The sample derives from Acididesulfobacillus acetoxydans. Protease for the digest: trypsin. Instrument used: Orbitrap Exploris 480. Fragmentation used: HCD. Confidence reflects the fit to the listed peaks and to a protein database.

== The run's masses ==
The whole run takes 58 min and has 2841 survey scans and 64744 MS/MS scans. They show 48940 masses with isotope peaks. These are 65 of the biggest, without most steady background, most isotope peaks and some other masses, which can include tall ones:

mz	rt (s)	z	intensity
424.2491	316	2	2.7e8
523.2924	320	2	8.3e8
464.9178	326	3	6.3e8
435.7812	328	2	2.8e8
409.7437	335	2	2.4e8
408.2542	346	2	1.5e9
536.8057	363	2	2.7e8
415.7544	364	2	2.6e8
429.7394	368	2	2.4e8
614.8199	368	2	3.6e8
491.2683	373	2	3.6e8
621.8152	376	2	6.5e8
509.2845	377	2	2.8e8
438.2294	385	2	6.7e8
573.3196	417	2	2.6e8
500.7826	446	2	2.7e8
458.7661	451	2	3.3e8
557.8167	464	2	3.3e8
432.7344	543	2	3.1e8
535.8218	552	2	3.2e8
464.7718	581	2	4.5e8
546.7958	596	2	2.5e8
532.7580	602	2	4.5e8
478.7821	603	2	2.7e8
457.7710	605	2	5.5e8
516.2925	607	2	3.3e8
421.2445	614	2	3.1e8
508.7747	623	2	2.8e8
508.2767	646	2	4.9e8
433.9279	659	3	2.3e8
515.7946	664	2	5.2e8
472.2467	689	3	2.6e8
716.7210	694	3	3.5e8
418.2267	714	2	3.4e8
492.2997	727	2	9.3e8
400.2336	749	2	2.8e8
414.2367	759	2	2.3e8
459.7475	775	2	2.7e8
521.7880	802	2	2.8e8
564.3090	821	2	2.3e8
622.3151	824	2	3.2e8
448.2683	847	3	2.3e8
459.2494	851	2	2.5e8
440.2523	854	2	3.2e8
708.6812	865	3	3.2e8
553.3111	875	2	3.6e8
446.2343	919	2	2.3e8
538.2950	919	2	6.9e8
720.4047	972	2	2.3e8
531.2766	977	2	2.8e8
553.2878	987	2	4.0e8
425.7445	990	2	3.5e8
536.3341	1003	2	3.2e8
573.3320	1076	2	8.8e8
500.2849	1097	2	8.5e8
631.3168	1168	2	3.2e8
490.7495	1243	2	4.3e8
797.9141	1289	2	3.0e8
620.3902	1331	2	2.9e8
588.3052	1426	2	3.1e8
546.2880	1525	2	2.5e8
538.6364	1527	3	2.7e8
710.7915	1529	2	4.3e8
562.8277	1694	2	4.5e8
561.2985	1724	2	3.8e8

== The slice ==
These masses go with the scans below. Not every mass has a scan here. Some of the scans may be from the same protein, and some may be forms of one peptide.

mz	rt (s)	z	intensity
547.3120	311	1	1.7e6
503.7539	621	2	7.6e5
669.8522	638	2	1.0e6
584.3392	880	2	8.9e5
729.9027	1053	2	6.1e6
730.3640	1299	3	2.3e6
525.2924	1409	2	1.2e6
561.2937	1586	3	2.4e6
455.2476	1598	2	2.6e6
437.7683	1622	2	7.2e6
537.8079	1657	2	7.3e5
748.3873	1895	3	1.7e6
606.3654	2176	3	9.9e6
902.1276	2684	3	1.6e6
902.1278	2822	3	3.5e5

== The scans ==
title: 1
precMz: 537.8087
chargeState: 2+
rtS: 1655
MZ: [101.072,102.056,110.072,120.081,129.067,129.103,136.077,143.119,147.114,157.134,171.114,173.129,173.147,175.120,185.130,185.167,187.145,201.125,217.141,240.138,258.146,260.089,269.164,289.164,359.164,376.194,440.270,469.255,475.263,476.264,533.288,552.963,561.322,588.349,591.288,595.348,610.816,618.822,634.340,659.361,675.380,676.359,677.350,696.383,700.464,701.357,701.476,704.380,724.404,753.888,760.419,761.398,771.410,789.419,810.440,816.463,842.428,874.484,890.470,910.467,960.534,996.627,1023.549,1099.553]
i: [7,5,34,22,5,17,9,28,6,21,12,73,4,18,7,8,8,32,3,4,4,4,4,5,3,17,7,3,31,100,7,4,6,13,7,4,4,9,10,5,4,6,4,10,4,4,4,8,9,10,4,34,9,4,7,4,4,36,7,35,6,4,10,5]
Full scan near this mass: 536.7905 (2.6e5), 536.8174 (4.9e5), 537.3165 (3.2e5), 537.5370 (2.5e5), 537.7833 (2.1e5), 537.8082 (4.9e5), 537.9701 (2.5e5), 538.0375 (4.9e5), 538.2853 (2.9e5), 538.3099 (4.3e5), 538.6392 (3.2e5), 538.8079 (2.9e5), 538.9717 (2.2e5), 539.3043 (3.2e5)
Fragment annotation: y1 = 175.120 | y4 = 476.264 | y5 = 591.288 | y6 = 704.380 | y7 = 761.398 | y8 = 874.484 | b2 = 201.125 | a2 = 173.129 | int LG-28 = 143.119 | int LG = 171.114 | immonium F = 120.081
First choice: TVLGLDPGFR, 90%
Protein: Protein tex (DEACI_0626, A0A8S0WX42)

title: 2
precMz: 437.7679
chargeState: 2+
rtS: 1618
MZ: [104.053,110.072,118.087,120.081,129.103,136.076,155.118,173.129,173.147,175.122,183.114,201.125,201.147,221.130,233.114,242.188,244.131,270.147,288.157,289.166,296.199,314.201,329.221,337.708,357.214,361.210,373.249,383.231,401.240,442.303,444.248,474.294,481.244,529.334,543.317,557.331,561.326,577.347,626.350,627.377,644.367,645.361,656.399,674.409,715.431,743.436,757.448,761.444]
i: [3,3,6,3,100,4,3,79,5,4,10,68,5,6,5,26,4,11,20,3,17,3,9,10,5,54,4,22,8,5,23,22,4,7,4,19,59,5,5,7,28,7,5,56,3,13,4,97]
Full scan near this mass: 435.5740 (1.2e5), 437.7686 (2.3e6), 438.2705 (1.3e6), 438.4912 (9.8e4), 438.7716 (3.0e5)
Fragment annotation: y1 = 118.087 | y2 = 233.114 | y3 = 361.210 | y4 = 474.294 | y5 = 561.326 | y6 = 674.409 | y6^2 = 337.708 | y7 = 761.444 | b2 = 201.125 | b4 = 401.240 | b7 = 757.448 | y5-18 = 543.317 | y6-18 = 656.399 | y7-18 = 743.436 | b2-18 = 183.114 | b3-18 = 296.199 | b4-18 = 383.231 | a2 = 173.129 | a4 = 373.249 | int LK = 242.188 | int KD = 244.131 | int SLS-18 = 270.147 | int SLS = 288.157 | int SLK = 329.221 | int LKD = 357.214 | int LSLK = 442.303 | int SLKD = 444.248
First choice: ISLSLKDV, 99%
Protein: Protein tex (DEACI_0626, A0A8S0WX42)

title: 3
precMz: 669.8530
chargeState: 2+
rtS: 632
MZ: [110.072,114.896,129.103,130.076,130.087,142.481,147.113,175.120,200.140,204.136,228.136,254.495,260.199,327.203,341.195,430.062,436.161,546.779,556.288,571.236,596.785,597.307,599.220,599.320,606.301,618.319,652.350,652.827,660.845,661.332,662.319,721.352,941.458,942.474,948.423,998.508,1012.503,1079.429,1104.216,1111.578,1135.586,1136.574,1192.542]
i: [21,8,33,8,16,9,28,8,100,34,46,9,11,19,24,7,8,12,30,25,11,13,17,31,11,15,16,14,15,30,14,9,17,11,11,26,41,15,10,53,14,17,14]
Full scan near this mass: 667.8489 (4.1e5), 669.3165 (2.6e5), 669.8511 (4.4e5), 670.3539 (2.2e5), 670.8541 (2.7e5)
Fragment annotation: y1 = 147.113 | y2 = 204.136 | y3 = 341.195 | y7 = 941.458 | y8 = 1012.503 | y9 = 1111.578 | y9^2 = 556.288 | b2 = 228.136 | b3 = 327.203 | b8 = 998.508 | b9 = 1135.586 | y1-18 = 129.103 | y1-17 = 130.087 | a2 = 200.140 | precursor-18^2 = 660.845 | precursor-17^2 = 661.332 | immonium H = 110.072
First choice: NIVAWREEHGK, 99%
Protein: Protein tex (DEACI_0626, A0A8S0WX42)

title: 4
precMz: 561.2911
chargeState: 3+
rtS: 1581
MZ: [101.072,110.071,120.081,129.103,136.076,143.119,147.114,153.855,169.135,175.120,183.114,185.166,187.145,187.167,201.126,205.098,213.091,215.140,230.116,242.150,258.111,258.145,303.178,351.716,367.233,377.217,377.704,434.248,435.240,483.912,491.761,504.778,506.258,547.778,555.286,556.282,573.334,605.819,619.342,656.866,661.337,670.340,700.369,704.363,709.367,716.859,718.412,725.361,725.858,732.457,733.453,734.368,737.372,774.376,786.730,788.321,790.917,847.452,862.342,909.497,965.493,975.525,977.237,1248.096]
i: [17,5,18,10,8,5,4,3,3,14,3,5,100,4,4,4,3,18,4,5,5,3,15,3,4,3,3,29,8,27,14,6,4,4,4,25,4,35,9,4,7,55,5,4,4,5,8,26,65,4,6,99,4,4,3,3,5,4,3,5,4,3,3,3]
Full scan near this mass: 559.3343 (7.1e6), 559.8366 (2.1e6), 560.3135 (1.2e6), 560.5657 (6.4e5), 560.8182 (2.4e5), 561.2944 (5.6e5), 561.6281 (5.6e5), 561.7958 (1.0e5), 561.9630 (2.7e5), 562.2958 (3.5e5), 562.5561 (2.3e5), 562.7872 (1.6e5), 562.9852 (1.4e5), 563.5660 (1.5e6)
Fragment annotation: y1 = 175.120 | y3 = 435.240 | y5^2 = 377.704 | y6^2 = 434.248 | y7^2 = 491.761 | y8^2 = 556.282 | y9^2 = 605.819 | y10^2 = 670.340 | y11^2 = 734.368 | y12^2 = 790.917 | b2 = 215.140 | y5-17 = 737.372 | y7-17 = 965.493 | y10-18^2 = 661.337 | y11-18^2 = 725.361 | y11-17^2 = 725.858 | a2 = 187.145 | precursor-18^3 = 555.286 | int QE-28 = 230.116 | int LQ = 242.150 | int QE = 258.111 | immonium Q = 101.072 | immonium Y = 136.076
First choice: TLQEVEDLYRPYR, 99%
Protein: Protein tex (DEACI_0626, A0A8S0WX42)

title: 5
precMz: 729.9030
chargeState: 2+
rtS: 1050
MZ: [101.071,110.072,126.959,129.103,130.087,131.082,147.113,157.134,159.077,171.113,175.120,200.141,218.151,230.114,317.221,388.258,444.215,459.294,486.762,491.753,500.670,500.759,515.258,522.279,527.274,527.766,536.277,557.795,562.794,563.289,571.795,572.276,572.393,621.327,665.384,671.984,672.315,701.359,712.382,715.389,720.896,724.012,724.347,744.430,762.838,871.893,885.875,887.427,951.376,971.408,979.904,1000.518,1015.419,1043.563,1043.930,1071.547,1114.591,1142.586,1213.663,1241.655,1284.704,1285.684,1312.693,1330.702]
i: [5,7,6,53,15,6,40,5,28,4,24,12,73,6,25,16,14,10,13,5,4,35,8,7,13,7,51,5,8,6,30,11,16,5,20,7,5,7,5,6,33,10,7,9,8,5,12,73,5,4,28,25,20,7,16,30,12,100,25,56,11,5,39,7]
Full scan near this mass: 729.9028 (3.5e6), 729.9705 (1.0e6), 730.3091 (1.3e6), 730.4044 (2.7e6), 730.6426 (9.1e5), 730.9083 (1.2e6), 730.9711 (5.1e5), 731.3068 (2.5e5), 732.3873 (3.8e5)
Fragment annotation: y1 = 147.113 | y2 = 218.151 | y3 = 317.221 | y4 = 388.258 | y5 = 459.294 | y8 = 744.430 | y13^2 = 665.384 | b4 = 515.258 | b8 = 887.427 | b8^2 = 444.215 | b9 = 1000.518 | b9^2 = 500.759 | b10 = 1071.547 | b10^2 = 536.277 | b11 = 1142.586 | b11^2 = 571.795 | b12 = 1241.655 | b12^2 = 621.327 | b13 = 1312.693 | y1-18 = 129.103 | y1-17 = 130.087 | y2-18 = 200.141 | b9-18^2 = 491.753 | b10-18^2 = 527.274 | b10-17^2 = 527.766 | b11-18^2 = 562.794 | b11-17^2 = 563.289 | a11 = 1114.591 | a12 = 1213.663 | a13 = 1284.704 | precursor-18^2 = 720.896 | int LG = 171.113 | int TQ = 230.114 | immonium Q = 101.071
First choice: ERTQSLGDIAAVAK, 99%
Protein: Protein tex (DEACI_0626, A0A8S0WX42)

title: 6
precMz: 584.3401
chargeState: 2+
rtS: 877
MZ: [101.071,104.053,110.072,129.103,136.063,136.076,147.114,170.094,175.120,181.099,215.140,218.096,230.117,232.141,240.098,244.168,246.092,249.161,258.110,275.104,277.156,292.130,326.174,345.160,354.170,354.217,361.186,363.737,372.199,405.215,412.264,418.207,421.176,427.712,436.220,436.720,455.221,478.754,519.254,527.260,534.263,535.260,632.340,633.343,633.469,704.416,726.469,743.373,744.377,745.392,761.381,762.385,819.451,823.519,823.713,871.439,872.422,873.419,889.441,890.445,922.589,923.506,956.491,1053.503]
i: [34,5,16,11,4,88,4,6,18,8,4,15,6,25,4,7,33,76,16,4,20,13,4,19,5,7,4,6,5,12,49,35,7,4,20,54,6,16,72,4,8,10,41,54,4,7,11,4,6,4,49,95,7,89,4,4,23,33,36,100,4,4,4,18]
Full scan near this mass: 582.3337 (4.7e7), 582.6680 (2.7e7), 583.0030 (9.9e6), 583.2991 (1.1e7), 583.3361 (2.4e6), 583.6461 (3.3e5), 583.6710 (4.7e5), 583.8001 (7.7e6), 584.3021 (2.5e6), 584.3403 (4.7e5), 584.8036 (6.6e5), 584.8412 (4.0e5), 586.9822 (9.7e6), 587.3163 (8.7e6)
Fragment annotation: y1 = 175.120 | y6 = 726.469 | y6^2 = 363.737 | y7 = 823.519 | y7^2 = 412.264 | y8 = 922.589 | b2 = 246.092 | b3 = 345.160 | a2 = 218.096 | immonium M = 104.053
First choice: NMVPPVKINR, 90%
Protein: Uncharacterized protein (DEACI_2594, A0A8S0VXH8)
Likely also present: LYQEITGEGR (2+, m/z 583.30): y2 = 232.141 | b2 = 277.156 | y3 = 361.186 | b3 = 405.215 | y4 = 418.207 | y5 = 519.254 | b4 = 534.263 | y6 = 632.340 | y7 = 761.381 | y8 = 889.441

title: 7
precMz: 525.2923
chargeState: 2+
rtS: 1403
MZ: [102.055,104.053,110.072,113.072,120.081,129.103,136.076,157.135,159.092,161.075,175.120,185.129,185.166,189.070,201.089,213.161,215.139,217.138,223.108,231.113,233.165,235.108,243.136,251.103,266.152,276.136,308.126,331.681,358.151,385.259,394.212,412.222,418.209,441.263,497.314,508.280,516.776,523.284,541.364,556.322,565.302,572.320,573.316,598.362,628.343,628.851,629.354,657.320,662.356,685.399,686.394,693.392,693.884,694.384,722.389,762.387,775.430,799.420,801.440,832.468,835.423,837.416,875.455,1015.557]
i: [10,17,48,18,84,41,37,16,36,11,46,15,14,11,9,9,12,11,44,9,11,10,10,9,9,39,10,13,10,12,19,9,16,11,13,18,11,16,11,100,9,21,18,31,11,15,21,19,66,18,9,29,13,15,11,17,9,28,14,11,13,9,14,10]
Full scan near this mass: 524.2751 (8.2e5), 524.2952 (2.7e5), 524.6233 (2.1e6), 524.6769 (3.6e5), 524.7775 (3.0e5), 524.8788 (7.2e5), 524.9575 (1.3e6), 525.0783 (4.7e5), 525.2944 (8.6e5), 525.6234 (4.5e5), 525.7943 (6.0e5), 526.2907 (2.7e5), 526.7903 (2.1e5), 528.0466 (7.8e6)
Fragment annotation: y1 = 175.120 | y5 = 693.392 | b2 = 201.089 | b6 = 762.387 | b7 = 875.455 | y6-17 = 832.468 | precursor-17^2 = 516.776 | immonium E = 102.055 | immonium Y = 136.076
First choice: AERLEYLR, 50%
Protein: Protein tex (DEACI_0626, A0A8S0WX42), if the peptide is right

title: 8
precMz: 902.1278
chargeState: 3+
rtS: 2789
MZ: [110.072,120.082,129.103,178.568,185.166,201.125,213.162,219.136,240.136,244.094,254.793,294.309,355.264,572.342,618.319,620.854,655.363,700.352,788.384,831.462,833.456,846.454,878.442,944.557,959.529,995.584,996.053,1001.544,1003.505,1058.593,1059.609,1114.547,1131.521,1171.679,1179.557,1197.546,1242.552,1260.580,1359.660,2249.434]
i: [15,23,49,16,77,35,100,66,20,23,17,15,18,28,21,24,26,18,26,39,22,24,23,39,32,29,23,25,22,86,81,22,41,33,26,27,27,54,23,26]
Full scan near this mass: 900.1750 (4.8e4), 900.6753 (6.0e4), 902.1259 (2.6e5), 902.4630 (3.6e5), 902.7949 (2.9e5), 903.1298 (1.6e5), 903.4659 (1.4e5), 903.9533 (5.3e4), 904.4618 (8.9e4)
Fragment annotation: y2 = 219.136 | y6 = 788.384 | y9 = 1131.521 | y10 = 1260.580 | b2 = 213.162 | b7 = 831.462 | b8 = 944.557 | b10 = 1058.593 | b11 = 1171.679 | y2-18 = 201.125 | y10-18 = 1242.552 | b12-18^2 = 620.854 | a2 = 185.166 | immonium F = 120.082
First choice: VLVEKFDIGGISSVEDDLKM(ox)FM(ox)TV, 90%
Protein: Hydroxylamine reductase (hcp, A0A8S0W699)

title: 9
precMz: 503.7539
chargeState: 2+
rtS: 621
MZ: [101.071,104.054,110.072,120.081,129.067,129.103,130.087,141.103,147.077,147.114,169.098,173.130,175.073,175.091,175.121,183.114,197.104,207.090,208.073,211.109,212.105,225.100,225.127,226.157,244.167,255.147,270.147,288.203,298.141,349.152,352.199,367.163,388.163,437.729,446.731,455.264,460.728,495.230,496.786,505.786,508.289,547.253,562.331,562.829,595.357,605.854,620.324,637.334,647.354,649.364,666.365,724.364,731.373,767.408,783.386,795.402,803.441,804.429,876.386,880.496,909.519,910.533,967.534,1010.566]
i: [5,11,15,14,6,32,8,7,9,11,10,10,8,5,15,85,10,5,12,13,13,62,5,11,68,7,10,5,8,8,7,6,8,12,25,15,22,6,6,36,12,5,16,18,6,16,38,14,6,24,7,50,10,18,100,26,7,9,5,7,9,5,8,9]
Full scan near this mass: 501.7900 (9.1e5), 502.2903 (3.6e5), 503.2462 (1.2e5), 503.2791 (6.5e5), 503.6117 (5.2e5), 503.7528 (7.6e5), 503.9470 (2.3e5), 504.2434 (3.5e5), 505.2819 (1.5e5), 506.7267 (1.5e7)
Fragment annotation: y1 = 175.121 | y4 = 508.289 | y5 = 637.334 | y6 = 724.364 | y7 = 795.402 | y8^2 = 446.731 | b3 = 212.105 | y8-18^2 = 437.729
First choice: GGPASEYVAR, 99%
Protein: Protein tex (DEACI_0626, A0A8S0WX42)

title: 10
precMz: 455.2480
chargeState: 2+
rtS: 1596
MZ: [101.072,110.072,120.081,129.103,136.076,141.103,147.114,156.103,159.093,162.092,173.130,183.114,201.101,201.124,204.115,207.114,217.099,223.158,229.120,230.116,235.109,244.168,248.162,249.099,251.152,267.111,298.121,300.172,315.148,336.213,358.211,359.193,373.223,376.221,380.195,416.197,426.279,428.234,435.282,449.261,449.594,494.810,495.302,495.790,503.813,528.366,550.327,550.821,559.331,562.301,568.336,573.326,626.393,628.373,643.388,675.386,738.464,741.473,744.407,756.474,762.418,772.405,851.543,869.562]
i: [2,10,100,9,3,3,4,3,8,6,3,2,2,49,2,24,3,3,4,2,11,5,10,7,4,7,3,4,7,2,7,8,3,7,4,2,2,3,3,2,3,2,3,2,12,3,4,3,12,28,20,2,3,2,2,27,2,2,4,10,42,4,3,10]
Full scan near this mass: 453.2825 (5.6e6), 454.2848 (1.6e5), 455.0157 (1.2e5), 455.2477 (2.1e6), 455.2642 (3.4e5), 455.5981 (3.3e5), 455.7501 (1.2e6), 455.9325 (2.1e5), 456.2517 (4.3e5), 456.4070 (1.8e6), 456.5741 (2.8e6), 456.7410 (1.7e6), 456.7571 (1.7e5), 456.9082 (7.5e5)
Fragment annotation: y1 = 147.114 | y2 = 248.162 | y3 = 376.221 | y4 = 562.301 | y5 = 675.386 | y6 = 762.418 | b2 = 235.109 | y1-18 = 129.103 | y3-18 = 358.211 | y3-17 = 359.193 | y6-18 = 744.407 | b2-18 = 217.099 | a2 = 207.114 | int SL-28 = 173.130 | int SL-18 = 183.114 | int SL = 201.124 | int QT = 230.116 | int LW = 300.172 | int WQ = 315.148 | int WQT = 416.197 | int LWQ = 428.234 | immonium Q = 101.072 | immonium F = 120.081 | immonium W = 159.093
First choice: FSLWQTK, 99%
Protein: Ferritin-like superfamily (DEACI_1823, A0A8S0X4Y0)

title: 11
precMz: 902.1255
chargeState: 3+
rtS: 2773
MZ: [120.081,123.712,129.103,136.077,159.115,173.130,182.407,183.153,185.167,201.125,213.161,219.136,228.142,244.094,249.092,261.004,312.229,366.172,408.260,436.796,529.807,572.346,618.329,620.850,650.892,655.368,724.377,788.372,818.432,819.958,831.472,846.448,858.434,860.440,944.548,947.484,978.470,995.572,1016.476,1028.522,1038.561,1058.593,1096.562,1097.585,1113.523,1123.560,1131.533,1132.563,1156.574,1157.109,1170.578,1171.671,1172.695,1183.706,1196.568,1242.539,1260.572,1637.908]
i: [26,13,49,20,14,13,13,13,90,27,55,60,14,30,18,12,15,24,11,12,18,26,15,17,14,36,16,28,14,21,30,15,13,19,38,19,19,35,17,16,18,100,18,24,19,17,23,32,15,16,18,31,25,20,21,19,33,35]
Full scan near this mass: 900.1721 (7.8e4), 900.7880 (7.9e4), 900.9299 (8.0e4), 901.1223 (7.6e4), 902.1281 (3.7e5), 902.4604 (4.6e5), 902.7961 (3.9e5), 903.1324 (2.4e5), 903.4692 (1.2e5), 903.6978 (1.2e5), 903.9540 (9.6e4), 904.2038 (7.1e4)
The same precursor as scan 8 and at about the same time. Recurring here: that scan's b7, b8, b10, b11, y2, y6, y9 and y10.
Fragment annotation: y2 = 219.136 | y3 = 366.172 | y6 = 788.372 | y8 = 1016.476 | y9 = 1131.533 | y10 = 1260.572 | y20^2 = 1132.563 | b2 = 213.161 | b3 = 312.229 | b7 = 831.472 | b8 = 944.548 | b10 = 1058.593 | b10^2 = 529.807 | b11 = 1171.671 | b20^2 = 1096.562 | y2-18 = 201.125 | y6-64 = 724.377 | y9-18 = 1113.523 | y10-18 = 1242.539 | y20-18^2 = 1123.560 | b12-18^2 = 620.850 | a2 = 185.167 | int M(ox)T = 249.092 | immonium F = 120.081
First choice: VLVEKFDIGGISSVEDDLKM(ox)FM(ox)TV, 99%
Protein: Hydroxylamine reductase (hcp, A0A8S0W699)

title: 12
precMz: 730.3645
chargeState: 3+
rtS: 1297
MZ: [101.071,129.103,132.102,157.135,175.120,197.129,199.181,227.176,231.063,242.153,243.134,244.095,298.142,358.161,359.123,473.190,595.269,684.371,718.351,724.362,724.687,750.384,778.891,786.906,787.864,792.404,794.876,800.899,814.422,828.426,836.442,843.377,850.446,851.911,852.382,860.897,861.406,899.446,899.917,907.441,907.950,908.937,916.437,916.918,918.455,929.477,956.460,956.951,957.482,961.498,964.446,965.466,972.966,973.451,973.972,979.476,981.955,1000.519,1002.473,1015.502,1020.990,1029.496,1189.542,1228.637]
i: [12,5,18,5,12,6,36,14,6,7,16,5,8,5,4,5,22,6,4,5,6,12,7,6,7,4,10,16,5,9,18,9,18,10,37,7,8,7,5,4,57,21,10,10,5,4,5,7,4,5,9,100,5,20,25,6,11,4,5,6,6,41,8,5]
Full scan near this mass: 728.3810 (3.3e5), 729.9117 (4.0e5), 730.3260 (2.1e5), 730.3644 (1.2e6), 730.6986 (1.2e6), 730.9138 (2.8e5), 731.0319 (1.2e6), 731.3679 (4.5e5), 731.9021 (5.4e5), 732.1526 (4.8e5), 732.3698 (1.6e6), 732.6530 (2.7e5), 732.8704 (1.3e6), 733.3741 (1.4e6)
Fragment annotation: y1 = 132.102 | y17^2 = 981.955 | b2 = 227.176 | b6 = 684.371 | b8 = 899.446 | b9 = 1000.519 | b11 = 1228.637 | b13^2 = 750.384 | b14^2 = 800.899 | b15^2 = 850.446 | b16^2 = 907.950 | b17^2 = 965.466 | b18^2 = 1029.496 | y2-18 = 242.153 | y2-17 = 243.134 | y3-17 = 358.161 | y4-17 = 473.190 | y16-17^2 = 908.937 | y17-18^2 = 972.966 | y17-17^2 = 973.451 | b17-18^2 = 956.460 | b17-17^2 = 956.951 | b18-17^2 = 1020.990 | a2 = 199.181 | precursor-18^3 = 724.362 | precursor-17^3 = 724.687 | int DD = 231.063 | int DQ = 244.095 | int DDQ = 359.123 | immonium Q = 101.071
First choice: LLEGRDQSTIDRDTVDDQL, 99%
Protein: Uncharacterized protein (DEACI_2594, A0A8S0VXH8)

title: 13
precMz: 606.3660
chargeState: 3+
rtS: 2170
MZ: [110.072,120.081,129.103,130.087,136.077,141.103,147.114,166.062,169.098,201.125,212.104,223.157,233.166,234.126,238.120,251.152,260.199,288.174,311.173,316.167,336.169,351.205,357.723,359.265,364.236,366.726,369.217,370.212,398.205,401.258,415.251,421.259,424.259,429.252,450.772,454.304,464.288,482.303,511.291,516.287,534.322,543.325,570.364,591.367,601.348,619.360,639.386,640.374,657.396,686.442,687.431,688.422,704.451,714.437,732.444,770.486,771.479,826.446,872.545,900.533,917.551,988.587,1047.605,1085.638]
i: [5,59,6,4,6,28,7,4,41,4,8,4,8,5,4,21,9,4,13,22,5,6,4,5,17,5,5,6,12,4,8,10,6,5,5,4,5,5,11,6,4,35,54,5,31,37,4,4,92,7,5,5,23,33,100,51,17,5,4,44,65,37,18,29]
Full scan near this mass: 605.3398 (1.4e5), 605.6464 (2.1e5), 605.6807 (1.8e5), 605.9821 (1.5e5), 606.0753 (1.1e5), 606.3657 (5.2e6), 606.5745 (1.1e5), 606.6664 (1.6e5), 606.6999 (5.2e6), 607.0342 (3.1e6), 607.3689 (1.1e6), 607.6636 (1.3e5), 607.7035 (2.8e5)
Fragment annotation: y1 = 147.114 | y2 = 260.199 | y3 = 359.265 | y5 = 570.364 | y6 = 657.396 | y7 = 770.486 | y8 = 917.551 | y9 = 988.587 | y10 = 1085.638 | y10^2 = 543.325 | b2 = 251.152 | b3 = 364.236 | b4 = 421.259 | b6 = 619.360 | b7 = 732.444 | b7^2 = 366.726 | b8^2 = 415.251 | b9 = 900.533 | b9^2 = 450.772 | b10 = 1047.605 | y1-18 = 129.103 | y1-17 = 130.087 | y6-18 = 639.386 | y6-17 = 640.374 | y10-18^2 = 534.322 | b6-18 = 601.348 | b7-18 = 714.437 | b7-18^2 = 357.723 | a2 = 223.157 | a6 = 591.367 | a7 = 704.451 | a9 = 872.545 | int PA-28 = 141.103 | int PA = 169.098 | int LS = 201.125 | int PN = 212.104 | int PNV = 311.173 | int PAF = 316.167 | int LGPT = 369.217 | int SPNV = 398.205 | int PNVL = 424.259 | int LPAF = 429.252 | int PAFLS = 516.287 | immonium H = 110.072 | immonium F = 120.081
First choice: IHLGPTLPAFLSPNVLK, 99%
Protein: Hydroxylamine reductase (hcp, A0A8S0W699)

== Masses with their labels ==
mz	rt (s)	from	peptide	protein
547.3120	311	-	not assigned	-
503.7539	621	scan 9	GGPASEYVAR	Protein tex (A0A8S0WX42)
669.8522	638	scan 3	NIVAWREEHGK	Protein tex (A0A8S0WX42)
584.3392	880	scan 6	NMVPPVKINR	Uncharacterized protein (A0A8S0VXH8)
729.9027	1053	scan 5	ERTQSLGDIAAVAK	Protein tex (A0A8S0WX42)
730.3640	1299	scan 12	LLEGRDQSTIDRDTVDDQL	Uncharacterized protein (A0A8S0VXH8)
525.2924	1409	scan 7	AERLEYLR (only a guess)	Protein tex (A0A8S0WX42), if the peptide is right
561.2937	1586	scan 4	TLQEVEDLYRPYR	Protein tex (A0A8S0WX42)
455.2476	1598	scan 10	FSLWQTK	Ferritin-like superfamily (A0A8S0X4Y0)
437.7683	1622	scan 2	ISLSLKDV	Protein tex (A0A8S0WX42)
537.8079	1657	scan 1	TVLGLDPGFR	Protein tex (A0A8S0WX42)
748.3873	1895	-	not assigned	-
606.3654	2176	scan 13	IHLGPTLPAFLSPNVLK	hcp
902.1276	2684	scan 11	VLVEKFDIGGISSVEDDLKM(ox)FM(ox)TV	hcp
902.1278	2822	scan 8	VLVEKFDIGGISSVEDDLKM(ox)FM(ox)TV	hcp

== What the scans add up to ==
- Scans 1, 2, 3, 4, 5 and 9: 6 peptides of Protein tex (DEACI_0626, A0A8S0WX42). These scans cover residues 118-130, 205-218, 278-287, 338-347, 530-540 and 731-738 of its 738 residues. Scan 7 may belong here too.
- Scans 6 and 12: 2 peptides of Uncharacterized protein (DEACI_2594, A0A8S0VXH8). These scans cover residues 15-24 and 52-70 of its 70 residues.
- Scans 8, 11 and 13: 2 peptides of Hydroxylamine reductase (hcp, A0A8S0W699). These scans cover residues 509-549 of its 549 residues.